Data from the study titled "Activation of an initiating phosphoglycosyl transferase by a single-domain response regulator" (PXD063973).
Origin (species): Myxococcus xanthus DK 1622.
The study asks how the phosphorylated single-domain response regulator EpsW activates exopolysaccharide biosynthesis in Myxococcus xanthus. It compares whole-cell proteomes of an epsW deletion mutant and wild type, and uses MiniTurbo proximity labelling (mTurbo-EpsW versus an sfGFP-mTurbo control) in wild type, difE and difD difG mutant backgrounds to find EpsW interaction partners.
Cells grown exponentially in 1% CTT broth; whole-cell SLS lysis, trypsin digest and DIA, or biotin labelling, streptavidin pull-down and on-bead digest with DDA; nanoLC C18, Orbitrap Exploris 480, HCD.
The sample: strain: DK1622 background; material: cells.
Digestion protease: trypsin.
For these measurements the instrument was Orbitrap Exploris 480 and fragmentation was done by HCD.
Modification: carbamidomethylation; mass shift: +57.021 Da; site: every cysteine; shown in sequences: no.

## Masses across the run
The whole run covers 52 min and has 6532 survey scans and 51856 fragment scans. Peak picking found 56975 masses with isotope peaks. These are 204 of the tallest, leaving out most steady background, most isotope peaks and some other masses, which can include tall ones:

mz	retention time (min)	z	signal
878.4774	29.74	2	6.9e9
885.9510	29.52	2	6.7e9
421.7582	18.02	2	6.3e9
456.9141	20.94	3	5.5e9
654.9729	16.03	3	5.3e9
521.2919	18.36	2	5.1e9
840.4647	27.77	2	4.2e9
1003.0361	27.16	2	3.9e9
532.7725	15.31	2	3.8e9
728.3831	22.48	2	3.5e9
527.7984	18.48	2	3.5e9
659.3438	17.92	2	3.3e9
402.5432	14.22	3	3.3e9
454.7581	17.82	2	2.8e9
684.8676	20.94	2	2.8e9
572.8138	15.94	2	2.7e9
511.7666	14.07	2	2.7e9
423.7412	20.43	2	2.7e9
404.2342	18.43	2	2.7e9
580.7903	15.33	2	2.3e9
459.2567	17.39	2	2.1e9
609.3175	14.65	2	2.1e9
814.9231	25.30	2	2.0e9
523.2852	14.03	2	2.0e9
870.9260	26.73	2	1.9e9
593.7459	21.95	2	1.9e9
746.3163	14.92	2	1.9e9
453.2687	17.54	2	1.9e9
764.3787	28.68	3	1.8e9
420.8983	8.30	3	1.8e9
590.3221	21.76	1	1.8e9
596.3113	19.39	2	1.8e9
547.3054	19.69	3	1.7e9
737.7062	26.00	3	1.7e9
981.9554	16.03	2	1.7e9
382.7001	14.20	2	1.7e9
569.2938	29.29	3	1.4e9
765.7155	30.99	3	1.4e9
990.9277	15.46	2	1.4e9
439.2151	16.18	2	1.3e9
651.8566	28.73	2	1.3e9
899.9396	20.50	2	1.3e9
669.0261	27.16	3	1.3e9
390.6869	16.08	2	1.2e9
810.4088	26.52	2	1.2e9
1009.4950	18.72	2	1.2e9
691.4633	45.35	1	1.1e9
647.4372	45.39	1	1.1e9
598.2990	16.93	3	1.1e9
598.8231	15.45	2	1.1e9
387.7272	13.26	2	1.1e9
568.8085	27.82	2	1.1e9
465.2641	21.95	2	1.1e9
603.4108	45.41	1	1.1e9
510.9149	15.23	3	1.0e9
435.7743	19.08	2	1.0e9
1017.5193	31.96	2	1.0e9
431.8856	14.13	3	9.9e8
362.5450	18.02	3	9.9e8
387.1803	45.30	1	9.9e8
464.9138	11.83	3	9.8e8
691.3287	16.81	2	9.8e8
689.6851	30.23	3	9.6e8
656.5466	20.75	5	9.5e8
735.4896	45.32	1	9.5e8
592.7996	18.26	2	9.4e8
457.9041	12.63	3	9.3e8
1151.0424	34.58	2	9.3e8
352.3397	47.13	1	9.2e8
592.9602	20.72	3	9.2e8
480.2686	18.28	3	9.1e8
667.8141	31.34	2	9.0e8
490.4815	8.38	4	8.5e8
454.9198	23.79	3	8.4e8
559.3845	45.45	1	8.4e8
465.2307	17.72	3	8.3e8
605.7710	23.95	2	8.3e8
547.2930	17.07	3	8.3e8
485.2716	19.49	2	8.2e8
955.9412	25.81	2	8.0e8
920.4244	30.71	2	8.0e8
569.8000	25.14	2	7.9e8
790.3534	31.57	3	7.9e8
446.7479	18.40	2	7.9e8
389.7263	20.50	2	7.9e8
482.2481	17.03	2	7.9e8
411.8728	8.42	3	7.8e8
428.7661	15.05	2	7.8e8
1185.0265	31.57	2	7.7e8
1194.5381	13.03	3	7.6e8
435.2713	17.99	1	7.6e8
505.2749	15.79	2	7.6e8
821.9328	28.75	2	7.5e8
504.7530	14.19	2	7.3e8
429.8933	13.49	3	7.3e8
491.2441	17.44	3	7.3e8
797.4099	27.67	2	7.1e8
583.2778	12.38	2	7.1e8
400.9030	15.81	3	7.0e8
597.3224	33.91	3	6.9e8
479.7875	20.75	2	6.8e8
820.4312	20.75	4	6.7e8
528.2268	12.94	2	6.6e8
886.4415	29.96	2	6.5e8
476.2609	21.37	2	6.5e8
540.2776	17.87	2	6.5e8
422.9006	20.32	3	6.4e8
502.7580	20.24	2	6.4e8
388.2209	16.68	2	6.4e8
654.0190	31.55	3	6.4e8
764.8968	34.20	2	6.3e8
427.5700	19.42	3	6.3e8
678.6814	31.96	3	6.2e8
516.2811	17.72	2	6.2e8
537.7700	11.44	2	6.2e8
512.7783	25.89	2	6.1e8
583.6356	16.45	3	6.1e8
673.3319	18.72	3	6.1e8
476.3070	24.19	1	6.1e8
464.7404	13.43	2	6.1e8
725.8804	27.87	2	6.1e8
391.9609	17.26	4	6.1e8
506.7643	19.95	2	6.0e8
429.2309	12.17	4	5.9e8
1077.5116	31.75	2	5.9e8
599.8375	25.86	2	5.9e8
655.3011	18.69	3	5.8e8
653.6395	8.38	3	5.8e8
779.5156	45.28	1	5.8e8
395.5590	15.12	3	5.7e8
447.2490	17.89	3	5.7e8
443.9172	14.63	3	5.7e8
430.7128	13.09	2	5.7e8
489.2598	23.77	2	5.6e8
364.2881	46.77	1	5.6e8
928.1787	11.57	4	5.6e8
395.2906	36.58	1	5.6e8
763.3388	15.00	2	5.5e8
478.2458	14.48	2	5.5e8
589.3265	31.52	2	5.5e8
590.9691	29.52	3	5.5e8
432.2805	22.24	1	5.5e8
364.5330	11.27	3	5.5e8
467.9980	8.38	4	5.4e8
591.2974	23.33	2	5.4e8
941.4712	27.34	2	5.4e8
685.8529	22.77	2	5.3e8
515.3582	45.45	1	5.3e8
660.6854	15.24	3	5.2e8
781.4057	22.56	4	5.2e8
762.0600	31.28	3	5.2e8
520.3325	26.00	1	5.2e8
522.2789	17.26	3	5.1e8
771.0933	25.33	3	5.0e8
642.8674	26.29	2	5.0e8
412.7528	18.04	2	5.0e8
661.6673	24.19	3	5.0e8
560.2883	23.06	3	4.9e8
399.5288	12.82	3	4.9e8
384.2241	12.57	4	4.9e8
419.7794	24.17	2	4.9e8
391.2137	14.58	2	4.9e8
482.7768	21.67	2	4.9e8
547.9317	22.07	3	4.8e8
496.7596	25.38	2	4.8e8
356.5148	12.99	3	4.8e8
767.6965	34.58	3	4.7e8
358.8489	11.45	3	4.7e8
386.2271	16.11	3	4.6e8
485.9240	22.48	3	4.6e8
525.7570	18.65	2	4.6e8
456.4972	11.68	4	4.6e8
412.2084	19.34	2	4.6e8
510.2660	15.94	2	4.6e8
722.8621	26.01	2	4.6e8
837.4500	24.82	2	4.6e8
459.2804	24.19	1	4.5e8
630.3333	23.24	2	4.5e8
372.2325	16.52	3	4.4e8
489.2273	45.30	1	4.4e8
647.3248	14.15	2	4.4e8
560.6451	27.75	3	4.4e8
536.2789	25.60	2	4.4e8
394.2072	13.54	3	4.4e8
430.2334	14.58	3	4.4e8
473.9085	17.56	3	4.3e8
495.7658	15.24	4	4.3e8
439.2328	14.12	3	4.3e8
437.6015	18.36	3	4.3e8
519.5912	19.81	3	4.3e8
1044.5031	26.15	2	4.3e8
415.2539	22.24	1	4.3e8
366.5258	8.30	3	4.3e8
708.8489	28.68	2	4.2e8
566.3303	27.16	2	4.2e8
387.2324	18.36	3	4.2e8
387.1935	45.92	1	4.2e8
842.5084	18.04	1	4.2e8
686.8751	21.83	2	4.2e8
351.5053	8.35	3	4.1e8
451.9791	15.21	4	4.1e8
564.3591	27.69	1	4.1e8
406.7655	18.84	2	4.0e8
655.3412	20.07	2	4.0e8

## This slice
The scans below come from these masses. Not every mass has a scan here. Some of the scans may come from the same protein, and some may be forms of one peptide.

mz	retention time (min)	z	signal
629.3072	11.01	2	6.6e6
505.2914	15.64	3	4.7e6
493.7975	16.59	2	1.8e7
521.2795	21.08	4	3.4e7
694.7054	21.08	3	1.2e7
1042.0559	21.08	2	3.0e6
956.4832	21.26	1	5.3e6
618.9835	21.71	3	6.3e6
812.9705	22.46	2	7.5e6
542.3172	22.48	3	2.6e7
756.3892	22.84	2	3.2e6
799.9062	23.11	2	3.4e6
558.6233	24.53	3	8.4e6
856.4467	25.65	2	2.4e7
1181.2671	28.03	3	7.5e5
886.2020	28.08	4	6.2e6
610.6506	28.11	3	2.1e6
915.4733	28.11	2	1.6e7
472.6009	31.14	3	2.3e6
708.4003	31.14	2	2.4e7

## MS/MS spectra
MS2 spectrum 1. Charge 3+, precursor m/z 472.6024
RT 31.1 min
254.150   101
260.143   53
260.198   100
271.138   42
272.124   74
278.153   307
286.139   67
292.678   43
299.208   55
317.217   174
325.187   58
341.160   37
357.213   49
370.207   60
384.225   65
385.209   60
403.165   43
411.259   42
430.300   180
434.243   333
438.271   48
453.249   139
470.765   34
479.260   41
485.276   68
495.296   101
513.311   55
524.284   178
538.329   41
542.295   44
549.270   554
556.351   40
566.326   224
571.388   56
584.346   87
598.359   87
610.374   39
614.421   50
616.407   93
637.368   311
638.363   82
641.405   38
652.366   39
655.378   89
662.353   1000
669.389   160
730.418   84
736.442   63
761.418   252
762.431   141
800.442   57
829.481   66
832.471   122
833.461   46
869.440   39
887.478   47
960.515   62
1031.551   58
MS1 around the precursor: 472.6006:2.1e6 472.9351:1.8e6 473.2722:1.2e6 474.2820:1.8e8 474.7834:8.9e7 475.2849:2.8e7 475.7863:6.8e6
Peaks accounted for: 254.150 is b3-H2O; 260.143 is y2-H2O; 271.138 is int AGAA; 272.124 is int DGV; 278.153 is y2; 286.139 is int LDG; 385.209 is int VLDG; 403.165 is int DGVM; 434.243 is y4; 438.271 is b5-H2O; 495.296 is b6-H2O; 549.270 is y5; 566.326 is b7-H2O; 584.346 is b7; 637.368 is b8-H2O; 655.378 is b8; 662.353 is y6; 736.442 is b9-H2O; 761.418 is y7; 960.515 is y10; 1031.551 is y11
Putative peptide: LGTIAGAAVLDGVMK
Match probability: 99%
From: Translation initiation factor IF-2 (infB, Q1DAM6)
Probably co-isolated: KLNEIAMSVIGKI/3 at m/z 472.61, with 260.198 is y2; 317.217 is y3; 430.300 is y4; 598.359 is b5; 616.407 is y6; 669.389 is b6

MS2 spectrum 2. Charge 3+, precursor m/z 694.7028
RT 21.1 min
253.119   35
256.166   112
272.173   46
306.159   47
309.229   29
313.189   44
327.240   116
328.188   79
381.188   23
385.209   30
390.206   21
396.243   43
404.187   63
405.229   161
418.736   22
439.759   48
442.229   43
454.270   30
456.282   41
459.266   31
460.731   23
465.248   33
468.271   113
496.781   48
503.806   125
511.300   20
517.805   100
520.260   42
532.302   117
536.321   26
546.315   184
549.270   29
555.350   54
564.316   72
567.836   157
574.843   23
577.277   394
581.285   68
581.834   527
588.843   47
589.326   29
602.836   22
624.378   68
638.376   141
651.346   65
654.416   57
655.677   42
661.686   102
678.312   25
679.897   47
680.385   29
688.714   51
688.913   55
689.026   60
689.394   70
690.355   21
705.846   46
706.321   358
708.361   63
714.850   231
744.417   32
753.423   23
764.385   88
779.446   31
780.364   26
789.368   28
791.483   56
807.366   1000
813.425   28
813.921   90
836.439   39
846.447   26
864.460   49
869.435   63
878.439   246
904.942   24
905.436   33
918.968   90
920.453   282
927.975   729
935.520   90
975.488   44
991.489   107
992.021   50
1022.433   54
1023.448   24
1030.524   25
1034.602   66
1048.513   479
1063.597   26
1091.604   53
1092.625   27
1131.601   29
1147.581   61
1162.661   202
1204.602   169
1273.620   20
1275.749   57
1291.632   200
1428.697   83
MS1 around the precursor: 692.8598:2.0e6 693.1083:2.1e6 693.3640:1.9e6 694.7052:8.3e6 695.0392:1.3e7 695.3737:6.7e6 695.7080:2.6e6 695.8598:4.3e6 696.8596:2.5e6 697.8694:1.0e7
Peaks accounted for: 306.159 is y2; 309.229 is b3-H2O; 327.240 is b3; 328.188 is int VEV; 381.188 is int VHSG; 396.243 is b7++; 404.187 is y7++; 405.229 is y3; 439.759 is b8++; 456.282 is b4; 459.266 is b9-H2O++; 460.731 is y8++; 465.248 is int EVVH; 468.271 is b9++; 517.805 is b10++; 520.260 is y4; 546.315 is b11++; 555.350 is b5; 577.277 is y5; 581.834 is b12++; 638.376 is b13++; 654.416 is b6; 661.686 is y19+++; 679.897 is b14-H2O++; 680.385 is b14-NH3++; 689.026 is parent-NH3+++; 705.846 is y14-H2O++; 706.321 is y6; 714.850 is y14++; 744.417 is b15-H2O++; 753.423 is b15++; 764.385 is y15++; 791.483 is b7; 807.366 is y7; 813.921 is y16++; 869.435 is y17-H2O++; 878.439 is y17++; 918.968 is y18-H2O++; 920.453 is y8; 927.975 is y18++; 991.489 is y9; 992.021 is y19++; 1034.602 is b10; 1048.513 is y10; 1147.581 is y11; 1162.661 is b12; 1204.602 is y12; 1273.620 is y13-H2O; 1275.749 is b13; 1291.632 is y13; 1428.697 is y14
Putative peptide: VKVEVVHSGVGAITEGDVMR
Match probability: 99%
From: Translation initiation factor IF-2 (infB, Q1DAM6)

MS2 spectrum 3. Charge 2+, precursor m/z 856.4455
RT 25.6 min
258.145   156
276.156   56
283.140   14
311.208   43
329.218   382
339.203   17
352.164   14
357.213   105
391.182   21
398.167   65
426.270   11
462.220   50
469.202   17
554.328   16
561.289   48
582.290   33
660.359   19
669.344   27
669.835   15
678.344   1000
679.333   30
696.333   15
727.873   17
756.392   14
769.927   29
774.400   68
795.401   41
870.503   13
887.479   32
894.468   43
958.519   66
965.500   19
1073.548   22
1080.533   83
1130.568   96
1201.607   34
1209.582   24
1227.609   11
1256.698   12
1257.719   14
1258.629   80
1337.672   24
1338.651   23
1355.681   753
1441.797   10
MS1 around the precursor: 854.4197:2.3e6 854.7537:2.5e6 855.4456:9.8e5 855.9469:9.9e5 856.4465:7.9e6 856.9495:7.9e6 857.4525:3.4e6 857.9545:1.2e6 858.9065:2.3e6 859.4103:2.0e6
Peaks accounted for: 258.145 is b3; 276.156 is y2; 283.140 is int PGAG; 329.218 is a4; 339.203 is b4-H2O; 357.213 is b4; 391.182 is y3; 398.167 is int PGAGD; 426.270 is int INVV; 462.220 is y4; 469.202 is int PGAGDA; 561.289 is y5; 660.359 is y6; 669.344 is y14-H2O++; 669.835 is y14-NH3++; 678.344 is y14++; 727.873 is y15++; 756.392 is y16++; 774.400 is y7; 887.479 is y8; 958.519 is y9; 1073.548 is y10; 1130.568 is y11; 1201.607 is y12; 1258.629 is y13; 1337.672 is y14-H2O; 1338.651 is y14-NH3; 1355.681 is y14
Putative peptide: LSGVPGAGDAINVVADEK
Match probability: 99%
From: Translation initiation factor IF-2 (infB, Q1DAM6)

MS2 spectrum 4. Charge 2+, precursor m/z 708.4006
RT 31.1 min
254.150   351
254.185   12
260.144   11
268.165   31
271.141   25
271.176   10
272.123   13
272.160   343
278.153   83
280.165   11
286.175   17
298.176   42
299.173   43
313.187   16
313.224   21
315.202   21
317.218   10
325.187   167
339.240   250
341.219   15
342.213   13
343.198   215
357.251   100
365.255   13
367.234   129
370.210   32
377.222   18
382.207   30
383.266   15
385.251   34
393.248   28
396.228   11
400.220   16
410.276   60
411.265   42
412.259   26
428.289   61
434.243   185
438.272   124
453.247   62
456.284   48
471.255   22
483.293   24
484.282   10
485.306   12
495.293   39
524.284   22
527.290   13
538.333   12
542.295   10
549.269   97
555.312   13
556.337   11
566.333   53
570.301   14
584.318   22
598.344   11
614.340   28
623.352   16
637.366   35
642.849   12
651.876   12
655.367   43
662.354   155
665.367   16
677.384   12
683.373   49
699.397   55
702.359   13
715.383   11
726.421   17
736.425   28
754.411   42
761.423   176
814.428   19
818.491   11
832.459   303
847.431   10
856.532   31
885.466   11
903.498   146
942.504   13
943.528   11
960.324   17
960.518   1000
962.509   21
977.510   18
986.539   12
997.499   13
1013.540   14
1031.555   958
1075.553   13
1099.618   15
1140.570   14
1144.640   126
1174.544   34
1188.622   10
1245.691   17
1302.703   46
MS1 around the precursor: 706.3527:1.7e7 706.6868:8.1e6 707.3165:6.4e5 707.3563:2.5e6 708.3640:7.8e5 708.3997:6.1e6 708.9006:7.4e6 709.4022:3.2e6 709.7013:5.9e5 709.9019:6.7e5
Same neutral mass as scan 1, in a different charge state and at about the same time. Recurring here: scan 1's y2, y4, y5, y6, y7, y10 and y11.
Peaks accounted for: 254.150 is b3-H2O; 260.144 is y2-H2O; 268.165 is int TIA-H2O; 271.141 is int AGAA; 272.123 is int DGV; 272.160 is b3; 278.153 is y2; 286.175 is int TIA; 299.173 is int GAAV; 313.187 is int IAGA; 343.198 is int GTIA; 367.234 is b4-H2O; 377.222 is y3; 428.289 is a5; 434.243 is y4; 438.272 is b5-H2O; 456.284 is b5; 495.293 is b6-H2O; 549.269 is y5; 566.333 is b7-H2O; 614.340 is y13-H2O++; 623.352 is y13++; 637.366 is b8-H2O; 642.849 is y14-H2O++; 662.354 is y6; 699.397 is parent-H2O++; 761.423 is y7; 832.459 is y8; 903.498 is y9; 942.504 is y10-H2O; 960.518 is y10; 1013.540 is y11-H2O; 1031.555 is y11; 1144.640 is y12; 1245.691 is y13; 1302.703 is y14
Putative peptide: LGTIAGAAVLDGVMK
Match probability: 99%
From: Translation initiation factor IF-2 (infB, Q1DAM6)

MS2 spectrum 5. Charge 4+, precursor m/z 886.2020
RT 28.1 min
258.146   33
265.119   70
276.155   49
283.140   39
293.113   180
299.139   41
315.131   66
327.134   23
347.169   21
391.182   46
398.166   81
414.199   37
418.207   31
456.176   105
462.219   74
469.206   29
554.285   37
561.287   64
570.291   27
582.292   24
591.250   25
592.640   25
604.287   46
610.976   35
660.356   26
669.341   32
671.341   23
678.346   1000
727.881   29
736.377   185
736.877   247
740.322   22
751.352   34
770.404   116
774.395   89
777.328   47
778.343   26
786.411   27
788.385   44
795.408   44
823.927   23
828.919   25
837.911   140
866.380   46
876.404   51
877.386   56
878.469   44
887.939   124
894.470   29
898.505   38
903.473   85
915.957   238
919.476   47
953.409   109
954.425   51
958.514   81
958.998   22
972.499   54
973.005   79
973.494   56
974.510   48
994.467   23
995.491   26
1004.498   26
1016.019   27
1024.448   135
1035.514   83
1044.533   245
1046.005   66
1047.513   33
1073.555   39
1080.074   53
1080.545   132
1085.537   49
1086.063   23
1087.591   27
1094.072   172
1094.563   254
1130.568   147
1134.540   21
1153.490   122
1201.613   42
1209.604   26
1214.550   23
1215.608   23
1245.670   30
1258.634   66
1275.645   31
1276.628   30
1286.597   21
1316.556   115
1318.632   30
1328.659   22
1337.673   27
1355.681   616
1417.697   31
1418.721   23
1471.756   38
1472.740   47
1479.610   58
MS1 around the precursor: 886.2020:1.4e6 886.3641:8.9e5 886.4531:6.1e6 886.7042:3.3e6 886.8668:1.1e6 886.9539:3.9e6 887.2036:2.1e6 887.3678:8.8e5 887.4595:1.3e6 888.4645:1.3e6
Relative to scan 3, this peptide measures about 1829.90 Da heavier. Shared peaks include that scan's y9, y10, y11, y12, y13, y14, y14++ and y15++.
Peaks accounted for: 258.146 is y2-H2O; 276.155 is y2; 283.140 is int PGAG; 315.131 is b3; 391.182 is y3; 398.166 is int PGAGD; 414.199 is b4; 462.219 is y4; 469.206 is int PGAGDA; 561.287 is y5; 610.976 is b17+++; 660.356 is y6; 669.341 is y14-H2O++; 671.341 is b6; 678.346 is y14++; 727.881 is y15++; 770.404 is b7; 774.395 is y7; 788.385 is b14++; 828.919 is b15-H2O++; 837.911 is b15++; 898.505 is b8; 915.957 is b17++; 958.514 is y9; 972.499 is b18++; 973.005 is b18++ M+1; 1016.019 is b19++; 1035.514 is b20-H2O++; 1044.533 is b20++; 1073.555 is y10; 1085.537 is b21-NH3++; 1094.072 is b21++; 1130.568 is y11; 1201.613 is y12; 1258.634 is y13; 1337.673 is y14-H2O; 1355.681 is y14
Putative peptide: GEQVKEVKPGYCAEVVGLSGVPGAGDAINVVADEK
Match probability: 99%
From: Translation initiation factor IF-2 (infB, Q1DAM6)

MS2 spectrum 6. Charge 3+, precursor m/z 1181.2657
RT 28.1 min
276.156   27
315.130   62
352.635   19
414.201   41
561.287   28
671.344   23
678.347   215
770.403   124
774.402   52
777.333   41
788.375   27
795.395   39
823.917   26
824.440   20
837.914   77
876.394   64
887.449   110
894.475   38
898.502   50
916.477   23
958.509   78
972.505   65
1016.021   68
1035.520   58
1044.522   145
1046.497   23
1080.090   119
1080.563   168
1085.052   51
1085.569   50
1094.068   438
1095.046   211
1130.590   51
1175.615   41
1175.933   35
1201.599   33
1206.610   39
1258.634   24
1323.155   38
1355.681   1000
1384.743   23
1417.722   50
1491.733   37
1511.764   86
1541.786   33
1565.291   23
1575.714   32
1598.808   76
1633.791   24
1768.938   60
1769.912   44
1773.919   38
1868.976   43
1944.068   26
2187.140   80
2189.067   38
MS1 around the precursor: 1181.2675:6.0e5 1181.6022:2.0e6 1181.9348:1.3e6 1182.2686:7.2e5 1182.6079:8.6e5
Same neutral mass as scan 5, in a different charge state and at about the same time. Recurring here: that scan's y5, y7, y9, y11, y12, y13, y14 and y14++.
Peaks accounted for: 276.156 is y2; 315.130 is b3; 414.201 is b4; 561.287 is y5; 671.344 is b6; 678.347 is y14++; 770.403 is b7; 774.402 is y7; 788.375 is b14++; 837.914 is b15++; 887.449 is b16++; 898.502 is b8; 958.509 is y9; 972.505 is b18++; 1016.021 is b19++; 1035.520 is b20-H2O++; 1044.522 is b20++; 1085.052 is b21-H2O++; 1094.068 is b21++; 1130.590 is y11; 1201.599 is y12; 1206.610 is b24++; 1258.634 is y13; 1355.681 is y14; 1491.733 is y30-H2O++; 1511.764 is y16; 1598.808 is y17; 1633.791 is b33++; 1768.938 is y19; 1773.919 is b16; 2187.140 is b21
Putative peptide: GEQVKEVKPGYCAEVVGLSGVPGAGDAINVVADEK
Match probability: 99%
From: Translation initiation factor IF-2 (infB, Q1DAM6)

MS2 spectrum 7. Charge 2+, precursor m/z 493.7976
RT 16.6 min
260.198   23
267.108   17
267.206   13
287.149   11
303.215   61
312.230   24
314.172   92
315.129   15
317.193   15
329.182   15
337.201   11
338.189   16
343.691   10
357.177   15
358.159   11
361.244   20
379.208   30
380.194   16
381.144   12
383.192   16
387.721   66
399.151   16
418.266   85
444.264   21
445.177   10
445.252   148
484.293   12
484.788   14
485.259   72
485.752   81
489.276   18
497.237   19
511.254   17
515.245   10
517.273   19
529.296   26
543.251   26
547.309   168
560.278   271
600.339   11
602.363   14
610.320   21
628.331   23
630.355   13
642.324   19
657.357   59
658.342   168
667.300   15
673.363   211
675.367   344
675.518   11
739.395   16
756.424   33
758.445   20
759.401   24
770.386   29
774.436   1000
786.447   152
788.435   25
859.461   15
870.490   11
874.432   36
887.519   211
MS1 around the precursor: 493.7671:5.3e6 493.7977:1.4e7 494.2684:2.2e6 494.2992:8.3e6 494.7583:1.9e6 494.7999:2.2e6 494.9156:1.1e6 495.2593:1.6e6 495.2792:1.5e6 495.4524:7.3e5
Peaks accounted for: 260.198 is y2; 312.230 is b3; 315.129 is int QEG; 329.182 is y6-H2O++; 338.189 is y6++; 357.177 is int VQE; 361.244 is y3; 379.208 is y7-NH3++; 387.721 is y7++; 418.266 is y4; 444.264 is y8++; 484.788 is parent-H2O++; 529.296 is y5-H2O; 547.309 is y5; 657.357 is y6-H2O; 658.342 is y6-NH3; 675.367 is y6; 756.424 is y7-H2O; 774.436 is y7; 870.490 is y8-NH3; 887.519 is y8
Putative peptide: VLVQEGTLK
Match probability: 99%
From: Translation initiation factor IF-2 (infB, Q1DAM6)

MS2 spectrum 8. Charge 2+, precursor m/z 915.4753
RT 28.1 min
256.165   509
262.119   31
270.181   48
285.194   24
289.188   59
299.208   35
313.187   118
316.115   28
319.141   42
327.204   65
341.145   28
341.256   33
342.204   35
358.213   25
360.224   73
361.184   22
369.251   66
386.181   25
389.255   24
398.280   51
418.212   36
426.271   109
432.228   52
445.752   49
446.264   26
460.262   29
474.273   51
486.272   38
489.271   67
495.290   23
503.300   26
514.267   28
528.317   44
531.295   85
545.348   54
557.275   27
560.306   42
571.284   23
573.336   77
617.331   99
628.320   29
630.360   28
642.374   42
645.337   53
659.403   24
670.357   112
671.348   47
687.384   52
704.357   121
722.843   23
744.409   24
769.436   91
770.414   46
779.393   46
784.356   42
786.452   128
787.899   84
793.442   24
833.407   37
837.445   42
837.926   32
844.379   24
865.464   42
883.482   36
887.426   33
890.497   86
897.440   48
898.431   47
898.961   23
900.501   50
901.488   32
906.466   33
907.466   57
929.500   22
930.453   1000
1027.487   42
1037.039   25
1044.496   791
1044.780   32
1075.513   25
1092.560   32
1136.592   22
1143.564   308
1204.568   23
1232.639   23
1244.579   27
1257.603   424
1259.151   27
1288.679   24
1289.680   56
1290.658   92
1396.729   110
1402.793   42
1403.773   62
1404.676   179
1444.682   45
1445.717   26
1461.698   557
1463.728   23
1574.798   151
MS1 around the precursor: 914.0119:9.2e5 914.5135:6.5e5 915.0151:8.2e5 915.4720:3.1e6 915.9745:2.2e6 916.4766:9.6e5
Peaks accounted for: 256.165 is b3; 262.119 is int FN; 270.181 is int VLG; 289.188 is y3; 319.141 is int GFN; 341.145 is int NPE; 341.256 is a4; 360.224 is y4; 369.251 is b4; 398.280 is a5; 418.212 is int GFNV; 426.271 is b5; 432.228 is int LGFN; 489.271 is y5; 545.348 is a6; 560.306 is y6; 573.336 is b6; 617.331 is y7; 670.357 is b7-NH3; 687.384 is b7; 704.357 is y8; 722.843 is y15-NH3++; 769.436 is b8-NH3; 779.393 is y16-NH3++; 786.452 is b8; 787.899 is y16++; 833.407 is y9; 900.501 is b9; 906.466 is parent-H2O++; 930.453 is y10; 1044.496 is y11; 1143.564 is y12; 1257.603 is y13; 1404.676 is y14; 1444.682 is y15-NH3; 1461.698 is y15; 1574.798 is y16
Putative peptide: GVVLGFNVNPESGAEAAAK
Match probability: 99%
From: Translation initiation factor IF-2 (infB, Q1DAM6)

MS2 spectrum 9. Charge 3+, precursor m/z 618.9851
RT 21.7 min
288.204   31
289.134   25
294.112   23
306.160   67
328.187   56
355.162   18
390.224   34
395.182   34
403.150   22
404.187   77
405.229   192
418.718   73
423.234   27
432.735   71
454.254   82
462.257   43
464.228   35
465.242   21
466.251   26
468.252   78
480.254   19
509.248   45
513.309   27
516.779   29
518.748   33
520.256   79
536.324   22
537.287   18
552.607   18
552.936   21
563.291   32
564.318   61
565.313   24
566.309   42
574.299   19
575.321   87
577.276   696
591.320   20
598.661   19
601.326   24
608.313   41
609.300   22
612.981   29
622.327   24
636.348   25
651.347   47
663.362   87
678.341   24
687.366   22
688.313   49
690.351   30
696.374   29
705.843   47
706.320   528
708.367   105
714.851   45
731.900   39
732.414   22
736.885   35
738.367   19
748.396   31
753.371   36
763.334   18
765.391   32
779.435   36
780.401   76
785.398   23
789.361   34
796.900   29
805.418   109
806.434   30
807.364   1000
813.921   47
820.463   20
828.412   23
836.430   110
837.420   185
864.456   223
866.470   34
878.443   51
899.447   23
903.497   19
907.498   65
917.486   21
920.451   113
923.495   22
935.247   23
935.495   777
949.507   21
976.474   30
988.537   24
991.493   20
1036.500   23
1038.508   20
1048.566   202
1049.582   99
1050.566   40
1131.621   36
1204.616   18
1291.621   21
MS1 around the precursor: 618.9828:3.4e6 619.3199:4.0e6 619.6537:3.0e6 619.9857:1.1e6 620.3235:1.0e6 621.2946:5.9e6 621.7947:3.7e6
Against scan 2, this peptide measures about 227.15 Da lighter. The peaks in common include scan 2's y7++, y8, y9, y12, y13, y14++, y16++ and y17++. Shifted by that mass, divided by the ion's charge: that scan's b5 to 328.187 (b3 here), b7 to 564.318 (b5 here), b11++ to 432.735 (b9++ here), b12 to 935.495 (b10 here), b12++ to 468.252 (b10++ here).
Peaks accounted for: 289.134 is y2-NH3; 306.160 is y2; 328.187 is b3; 395.182 is y7-H2O++; 403.150 is int TEGD; 404.187 is y7++; 405.229 is y3; 423.234 is int VVHS; 432.735 is b9++; 468.252 is b10++; 520.256 is y4; 536.324 is a5; 564.318 is b5; 566.309 is b12-H2O++; 574.299 is y11++; 575.321 is b12++; 577.276 is y5; 612.981 is parent-H2O+++; 651.347 is b6; 688.313 is y6-H2O; 690.351 is b7-H2O; 705.843 is y14-H2O++; 706.320 is y6; 708.367 is b7; 714.851 is y14++; 789.361 is y7-H2O; 805.418 is y16-NH3++; 807.364 is y7; 813.921 is y16++; 864.456 is b9; 878.443 is y17++; 907.498 is a10; 917.486 is b10-H2O; 920.451 is y8; 935.495 is b10; 991.493 is y9; 1048.566 is b11; 1131.621 is b12-H2O; 1204.616 is y12; 1291.621 is y13
Putative peptide: VEVVHSGVGAITEGDVMR
Match probability: 98%
From: Translation initiation factor IF-2 (infB, Q1DAM6)

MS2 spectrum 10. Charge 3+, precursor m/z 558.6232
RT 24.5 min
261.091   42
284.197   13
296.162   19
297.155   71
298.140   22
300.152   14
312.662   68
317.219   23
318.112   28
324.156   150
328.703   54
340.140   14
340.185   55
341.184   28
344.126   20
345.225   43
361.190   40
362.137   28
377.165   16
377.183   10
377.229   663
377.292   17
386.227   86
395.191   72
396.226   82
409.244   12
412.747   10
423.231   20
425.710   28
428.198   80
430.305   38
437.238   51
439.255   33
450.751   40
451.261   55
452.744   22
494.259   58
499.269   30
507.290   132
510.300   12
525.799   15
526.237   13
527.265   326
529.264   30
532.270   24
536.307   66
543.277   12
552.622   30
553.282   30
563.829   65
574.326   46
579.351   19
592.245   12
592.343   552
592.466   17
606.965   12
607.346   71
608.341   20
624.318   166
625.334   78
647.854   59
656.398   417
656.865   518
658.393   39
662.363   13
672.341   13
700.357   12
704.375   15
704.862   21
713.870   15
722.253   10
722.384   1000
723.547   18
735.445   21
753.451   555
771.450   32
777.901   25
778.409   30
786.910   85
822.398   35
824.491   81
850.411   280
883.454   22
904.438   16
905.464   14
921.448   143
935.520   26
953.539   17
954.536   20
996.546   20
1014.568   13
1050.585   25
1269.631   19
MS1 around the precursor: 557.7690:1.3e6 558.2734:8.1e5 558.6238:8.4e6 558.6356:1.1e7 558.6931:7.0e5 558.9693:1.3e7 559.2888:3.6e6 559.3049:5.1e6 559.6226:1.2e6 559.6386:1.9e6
Peaks accounted for: 261.091 is int EM; 284.197 is int GLL; 318.112 is int MEG; 340.185 is int LEP; 344.126 is b3-H2O; 362.137 is b3; 377.229 is y6-H2O++; 386.227 is y6++; 450.751 is y7++; 507.290 is y8++; 552.622 is parent-H2O+++; 563.829 is y9++; 592.343 is y10++; 647.854 is y11-H2O++; 656.865 is y11++; 713.870 is y12-NH3++; 722.384 is y12++; 771.450 is y6; 777.901 is y13-H2O++; 778.409 is y13-H2O++ M+1; 786.910 is y13++; 883.454 is y7-NH3; 996.546 is y8-NH3; 1269.631 is b11
Putative peptide: TEMEGLLEPIRTER
Match probability: 99%
From: Translation initiation factor IF-2 (infB, Q1DAM6)
Probably co-isolated: VPAQMPPEAPPELVAK/3 at m/z 558.64, with 317.219 is y3; 396.226 is b4; 430.305 is y4; 527.265 is b5; 624.318 is b6; 656.398 is y6; 753.451 is y7; 824.491 is y8; 850.411 is b8; 921.448 is b9; 1050.585 is y10

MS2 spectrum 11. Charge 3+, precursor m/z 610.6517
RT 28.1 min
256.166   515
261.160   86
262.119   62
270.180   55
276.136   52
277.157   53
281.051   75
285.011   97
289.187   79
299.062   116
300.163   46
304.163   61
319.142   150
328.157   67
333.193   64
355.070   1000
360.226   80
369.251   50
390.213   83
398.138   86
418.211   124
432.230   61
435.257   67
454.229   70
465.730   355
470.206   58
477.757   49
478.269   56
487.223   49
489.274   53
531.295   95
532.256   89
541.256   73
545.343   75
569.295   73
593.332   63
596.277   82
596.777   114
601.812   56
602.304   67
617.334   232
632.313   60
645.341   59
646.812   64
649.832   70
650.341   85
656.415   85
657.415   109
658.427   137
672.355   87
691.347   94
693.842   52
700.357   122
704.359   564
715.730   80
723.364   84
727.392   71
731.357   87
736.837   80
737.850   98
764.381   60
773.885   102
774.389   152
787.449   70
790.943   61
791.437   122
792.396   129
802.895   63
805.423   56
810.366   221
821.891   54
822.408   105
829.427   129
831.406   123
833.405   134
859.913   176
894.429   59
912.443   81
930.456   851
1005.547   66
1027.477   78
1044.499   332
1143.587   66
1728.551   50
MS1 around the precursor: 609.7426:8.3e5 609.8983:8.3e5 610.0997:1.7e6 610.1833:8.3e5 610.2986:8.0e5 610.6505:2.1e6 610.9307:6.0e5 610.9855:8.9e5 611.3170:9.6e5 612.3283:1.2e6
The same neutral mass as scan 8, in a different charge state and at about the same time. The peaks in common include that scan's y3, y4, y5, y7, y8, y9, y10 and y11.
Peaks accounted for: 256.166 is b3; 270.180 is int VLG; 289.187 is y3; 300.163 is y7-H2O++; 319.142 is int GFN; 360.226 is y4; 369.251 is b4; 418.211 is int GFNV; 465.730 is y10++; 489.274 is y5; 617.334 is y7; 693.842 is y14-H2O++; 704.359 is y8; 731.357 is y15++; 833.405 is y9; 912.443 is y10-H2O; 930.456 is y10; 1027.477 is y11-NH3; 1044.499 is y11
Putative peptide: GVVLGFNVNPESGAEAAAK
Match probability: 99%
From: Translation initiation factor IF-2 (infB, Q1DAM6)

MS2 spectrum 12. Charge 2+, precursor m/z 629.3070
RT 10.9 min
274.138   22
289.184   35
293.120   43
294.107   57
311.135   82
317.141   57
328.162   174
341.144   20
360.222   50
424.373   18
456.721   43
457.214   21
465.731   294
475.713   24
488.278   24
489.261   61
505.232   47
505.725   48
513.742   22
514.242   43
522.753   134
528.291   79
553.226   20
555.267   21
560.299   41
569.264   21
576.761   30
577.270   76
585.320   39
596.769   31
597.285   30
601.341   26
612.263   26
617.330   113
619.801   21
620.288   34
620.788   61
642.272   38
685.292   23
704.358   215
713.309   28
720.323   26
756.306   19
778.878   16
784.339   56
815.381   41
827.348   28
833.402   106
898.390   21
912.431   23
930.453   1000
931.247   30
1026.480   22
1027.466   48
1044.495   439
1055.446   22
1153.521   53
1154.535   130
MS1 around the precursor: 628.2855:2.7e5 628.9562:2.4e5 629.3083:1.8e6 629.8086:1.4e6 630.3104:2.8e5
Compared with scan 11, this peptide measures about 572.33 Da lighter. Shared peaks include that scan's y3, y4, y7, y8, y9, y10, y10++ and y11.
Peaks accounted for: 289.184 is y3; 311.135 is b3-NH3; 328.162 is b3; 341.144 is int NPE; 360.222 is y4; 456.721 is y10-H2O++; 457.214 is y10-NH3++; 465.731 is y10++; 489.261 is y5; 513.742 is y11-H2O++; 514.242 is y11-NH3++; 522.753 is y11++; 560.299 is y6; 617.330 is y7; 620.788 is parent-NH3++; 704.358 is y8; 815.381 is y9-H2O; 833.402 is y9; 898.390 is b9; 930.453 is y10; 1026.480 is y11-H2O; 1027.466 is y11-NH3; 1044.495 is y11
Putative peptide: NVNPESGAEAAAK
Match probability: 99%
From: Translation initiation factor IF-2 (infB, Q1DAM6)

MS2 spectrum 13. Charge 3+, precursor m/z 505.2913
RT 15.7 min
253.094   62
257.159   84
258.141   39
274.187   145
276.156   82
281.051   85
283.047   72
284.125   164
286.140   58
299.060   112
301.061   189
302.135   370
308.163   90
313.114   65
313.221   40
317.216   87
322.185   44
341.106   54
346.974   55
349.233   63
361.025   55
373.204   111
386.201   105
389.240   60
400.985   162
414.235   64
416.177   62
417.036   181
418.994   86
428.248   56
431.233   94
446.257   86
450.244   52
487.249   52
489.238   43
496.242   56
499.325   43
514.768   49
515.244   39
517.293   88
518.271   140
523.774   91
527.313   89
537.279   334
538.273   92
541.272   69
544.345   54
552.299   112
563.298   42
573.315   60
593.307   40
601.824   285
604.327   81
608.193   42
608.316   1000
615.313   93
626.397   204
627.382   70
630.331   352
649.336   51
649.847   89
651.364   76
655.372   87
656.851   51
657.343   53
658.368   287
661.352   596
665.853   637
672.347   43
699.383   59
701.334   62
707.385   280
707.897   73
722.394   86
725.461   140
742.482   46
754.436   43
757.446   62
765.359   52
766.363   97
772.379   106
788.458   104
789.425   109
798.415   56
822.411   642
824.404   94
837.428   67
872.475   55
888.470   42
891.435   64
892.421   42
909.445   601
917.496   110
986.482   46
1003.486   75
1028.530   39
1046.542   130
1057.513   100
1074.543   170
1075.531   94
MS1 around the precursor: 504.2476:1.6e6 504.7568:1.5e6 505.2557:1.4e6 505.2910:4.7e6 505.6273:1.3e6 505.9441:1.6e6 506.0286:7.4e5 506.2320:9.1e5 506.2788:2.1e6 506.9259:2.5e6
Peaks accounted for: 286.140 is int ADV; 313.221 is int IKA; 317.216 is y3; 386.201 is y8-H2O++; 414.235 is int KADV; 428.248 is y4-H2O; 446.257 is y4; 517.293 is y5; 593.307 is y12-NH3++; 601.824 is y12++; 604.327 is y6; 626.397 is b6; 649.847 is y13-NH3++; 658.368 is y13++; 661.352 is y7; 699.383 is y14-NH3++; 707.897 is y14++; 725.461 is b7; 772.379 is y8-NH3; 789.425 is y8; 888.470 is y9; 986.482 is y10-NH3; 1003.486 is y10; 1057.513 is y11-NH3; 1074.543 is y11
Putative peptide: VVIKADVQGSAEAVK
Match probability: 99%
From: Translation initiation factor IF-2 (infB, Q1DAM6)

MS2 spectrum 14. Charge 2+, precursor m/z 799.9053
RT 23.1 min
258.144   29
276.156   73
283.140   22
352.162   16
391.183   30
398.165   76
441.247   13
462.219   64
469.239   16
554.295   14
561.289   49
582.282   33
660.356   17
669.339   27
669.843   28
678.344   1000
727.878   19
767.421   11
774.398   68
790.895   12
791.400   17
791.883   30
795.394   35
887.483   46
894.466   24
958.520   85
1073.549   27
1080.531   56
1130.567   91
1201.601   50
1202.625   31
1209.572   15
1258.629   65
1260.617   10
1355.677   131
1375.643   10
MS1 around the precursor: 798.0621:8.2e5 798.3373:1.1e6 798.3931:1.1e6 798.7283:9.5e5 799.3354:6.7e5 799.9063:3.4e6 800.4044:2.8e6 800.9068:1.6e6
Relative to scan 3, the neutral mass is about 113.08 Da lighter. Shared peaks include that scan's y9, y10, y11, y12, y13, y14, y14++ and y15++.
Peaks accounted for: 258.144 is y2-H2O; 276.156 is y2; 283.140 is int PGAG; 391.183 is y3; 398.165 is int PGAGD; 441.247 is a6; 462.219 is y4; 469.239 is b6; 561.289 is y5; 660.356 is y6; 669.339 is y14-H2O++; 669.843 is y14-H2O++ M+1; 678.344 is y14++; 727.878 is y15++; 774.398 is y7; 790.895 is parent-H2O++; 791.400 is parent-H2O++ M+1; 887.483 is y8; 958.520 is y9; 1073.549 is y10; 1130.567 is y11; 1201.601 is y12; 1258.629 is y13; 1355.677 is y14
Putative peptide: SGVPGAGDAINVVADEK
Match probability: 99%
From: Translation initiation factor IF-2 (infB, Q1DAM6)

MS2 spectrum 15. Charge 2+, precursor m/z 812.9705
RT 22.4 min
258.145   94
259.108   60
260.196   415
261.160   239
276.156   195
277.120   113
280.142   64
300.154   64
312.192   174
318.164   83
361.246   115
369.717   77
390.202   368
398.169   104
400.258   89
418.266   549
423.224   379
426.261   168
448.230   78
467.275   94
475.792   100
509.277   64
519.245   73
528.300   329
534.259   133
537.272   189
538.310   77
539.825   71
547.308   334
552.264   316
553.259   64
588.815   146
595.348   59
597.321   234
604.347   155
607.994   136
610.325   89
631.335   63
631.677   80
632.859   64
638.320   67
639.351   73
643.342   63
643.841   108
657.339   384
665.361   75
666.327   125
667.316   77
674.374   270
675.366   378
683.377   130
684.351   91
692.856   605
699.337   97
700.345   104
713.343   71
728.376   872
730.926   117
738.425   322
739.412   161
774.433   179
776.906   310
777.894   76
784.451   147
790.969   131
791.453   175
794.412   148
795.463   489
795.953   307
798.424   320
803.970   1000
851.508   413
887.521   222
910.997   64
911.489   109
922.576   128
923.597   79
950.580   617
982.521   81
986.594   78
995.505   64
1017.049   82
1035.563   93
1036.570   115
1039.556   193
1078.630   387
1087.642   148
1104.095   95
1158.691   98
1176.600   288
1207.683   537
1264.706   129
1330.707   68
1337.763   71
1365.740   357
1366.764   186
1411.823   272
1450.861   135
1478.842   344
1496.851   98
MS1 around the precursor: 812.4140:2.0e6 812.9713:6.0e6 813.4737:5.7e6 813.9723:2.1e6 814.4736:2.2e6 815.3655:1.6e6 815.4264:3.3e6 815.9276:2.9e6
Compared with scan 7, this peptide measures about 638.35 Da heavier. The peaks in common include that scan's y2, y3, y4, y5, y6, y7 and y8. Shifted by that mass: that scan's b3 to 950.580 (b10 here).
Peaks accounted for: 260.196 is y2; 361.246 is y3; 369.717 is b8++; 400.258 is y4-H2O; 418.266 is y4; 426.261 is b9++; 467.275 is b5; 475.792 is b10++; 538.310 is b6; 539.825 is b11++; 547.308 is y5; 595.348 is b12-H2O++; 604.347 is b12++; 632.859 is b13++; 639.351 is b7; 674.374 is b14-H2O++; 675.366 is y6; 683.377 is b14++; 730.926 is b15-H2O++; 738.425 is b8; 774.433 is y7; 784.451 is y15++; 803.970 is parent-H2O++; 851.508 is b9; 887.521 is y8; 950.580 is b10; 986.594 is y9; 1078.630 is b11; 1087.642 is y10; 1158.691 is y11; 1207.683 is b12; 1264.706 is b13; 1337.763 is y13-NH3; 1365.740 is b14; 1411.823 is y14; 1478.842 is b15
Putative peptide: GRGPVATVLVQEGTLK
Match probability: 99%
From: Translation initiation factor IF-2 (infB, Q1DAM6)

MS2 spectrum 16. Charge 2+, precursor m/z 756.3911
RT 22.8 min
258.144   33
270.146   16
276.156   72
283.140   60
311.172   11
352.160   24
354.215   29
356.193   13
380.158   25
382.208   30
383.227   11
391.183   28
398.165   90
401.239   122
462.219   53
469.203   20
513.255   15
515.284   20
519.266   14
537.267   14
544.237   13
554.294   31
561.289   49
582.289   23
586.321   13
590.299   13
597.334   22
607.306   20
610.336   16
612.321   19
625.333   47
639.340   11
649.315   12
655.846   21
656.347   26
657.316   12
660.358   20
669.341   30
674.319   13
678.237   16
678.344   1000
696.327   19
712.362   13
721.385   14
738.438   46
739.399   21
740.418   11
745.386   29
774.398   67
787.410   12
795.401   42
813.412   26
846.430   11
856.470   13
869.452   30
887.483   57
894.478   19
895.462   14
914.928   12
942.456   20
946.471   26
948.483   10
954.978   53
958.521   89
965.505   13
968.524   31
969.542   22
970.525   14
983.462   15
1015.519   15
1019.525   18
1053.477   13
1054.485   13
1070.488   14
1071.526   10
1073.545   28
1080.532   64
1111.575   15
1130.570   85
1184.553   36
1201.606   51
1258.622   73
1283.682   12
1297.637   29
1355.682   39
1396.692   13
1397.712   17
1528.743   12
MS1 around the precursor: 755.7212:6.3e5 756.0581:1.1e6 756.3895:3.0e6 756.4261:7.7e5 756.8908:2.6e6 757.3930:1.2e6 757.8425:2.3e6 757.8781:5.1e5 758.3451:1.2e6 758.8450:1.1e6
Compared with scan 14, this peptide measures about 87.03 Da lighter. Recurring here: scan 14's y8, y9, y10, y11, y12, y13, y14 and y14++. Moved by the same mass: scan 14's b6 to 382.208 (b5 here).
Peaks accounted for: 258.144 is y2-H2O; 276.156 is y2; 283.140 is int PGAG; 311.172 is b4; 354.215 is a5; 382.208 is b5; 391.183 is y3; 398.165 is int PGAGD; 462.219 is y4; 469.203 is int PGAGDA; 561.289 is y5; 660.358 is y6; 669.341 is y14-H2O++; 678.344 is y14++; 774.398 is y7; 887.483 is y8; 958.521 is y9; 1073.545 is y10; 1130.570 is y11; 1201.606 is y12; 1258.622 is y13; 1355.682 is y14
Putative peptide: GVPGAGDAINVVADEK
Match probability: 99%
From: Translation initiation factor IF-2 (infB, Q1DAM6)

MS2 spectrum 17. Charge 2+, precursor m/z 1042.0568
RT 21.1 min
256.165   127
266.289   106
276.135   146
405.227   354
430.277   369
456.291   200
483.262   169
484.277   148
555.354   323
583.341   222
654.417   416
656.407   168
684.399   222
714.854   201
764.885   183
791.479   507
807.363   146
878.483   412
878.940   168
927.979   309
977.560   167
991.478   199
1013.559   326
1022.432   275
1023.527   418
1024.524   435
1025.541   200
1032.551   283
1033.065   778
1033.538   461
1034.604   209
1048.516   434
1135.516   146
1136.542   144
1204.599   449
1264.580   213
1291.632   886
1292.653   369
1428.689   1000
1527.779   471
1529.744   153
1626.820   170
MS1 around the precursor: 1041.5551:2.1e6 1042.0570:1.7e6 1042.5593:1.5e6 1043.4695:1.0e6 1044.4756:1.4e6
Peaks accounted for: 405.227 is y3; 555.354 is b5; 654.417 is b6; 714.854 is y14++; 791.479 is b7; 807.363 is y7; 927.979 is y18++; 991.478 is y9; 1032.551 is parent-H2O++; 1034.604 is b10; 1048.516 is y10; 1204.599 is y12; 1291.632 is y13; 1428.689 is y14; 1527.779 is y15; 1626.820 is y16
Putative peptide: VKVEVVHSGVGAITEGDVMR via the M+1 peak
Match probability: 99%
From: Translation initiation factor IF-2 (infB, Q1DAM6)

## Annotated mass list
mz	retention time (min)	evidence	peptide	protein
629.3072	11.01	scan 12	NVNPESGAEAAAK	infB
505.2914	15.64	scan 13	VVIKADVQGSAEAVK	infB
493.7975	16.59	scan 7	VLVQEGTLK	infB
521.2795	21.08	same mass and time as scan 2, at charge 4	VKVEVVHSGVGAITEGDVMR	infB
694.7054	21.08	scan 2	VKVEVVHSGVGAITEGDVMR	infB
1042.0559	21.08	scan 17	VKVEVVHSGVGAITEGDVMR via the M+1 peak	infB
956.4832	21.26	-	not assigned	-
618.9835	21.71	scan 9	VEVVHSGVGAITEGDVMR	infB
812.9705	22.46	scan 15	GRGPVATVLVQEGTLK	infB
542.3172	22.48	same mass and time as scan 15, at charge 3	GRGPVATVLVQEGTLK	infB
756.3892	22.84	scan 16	GVPGAGDAINVVADEK	infB
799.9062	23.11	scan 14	SGVPGAGDAINVVADEK	infB
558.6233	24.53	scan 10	TEMEGLLEPIRTER	infB
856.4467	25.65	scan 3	LSGVPGAGDAINVVADEK	infB
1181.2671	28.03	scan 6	GEQVKEVKPGYCAEVVGLSGVPGAGDAINVVADEK	infB
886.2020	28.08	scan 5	GEQVKEVKPGYCAEVVGLSGVPGAGDAINVVADEK	infB
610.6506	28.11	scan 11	GVVLGFNVNPESGAEAAAK	infB
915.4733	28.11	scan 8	GVVLGFNVNPESGAEAAAK	infB
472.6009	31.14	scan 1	LGTIAGAAVLDGVMK	infB
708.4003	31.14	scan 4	LGTIAGAAVLDGVMK	infB

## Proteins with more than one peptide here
- Scans 1, 2, 3, 4, 5, 6, 7, 8, 9, 10, 11, 12, 13, 14, 15, 16 and 17: 13 peptides of Translation initiation factor IF-2 (infB, Q1DAM6). These scans cover residues 758-773, 795-829, 873-887, 898-917, 923-941, 962-975 and 991-1005 of its 1072 residues.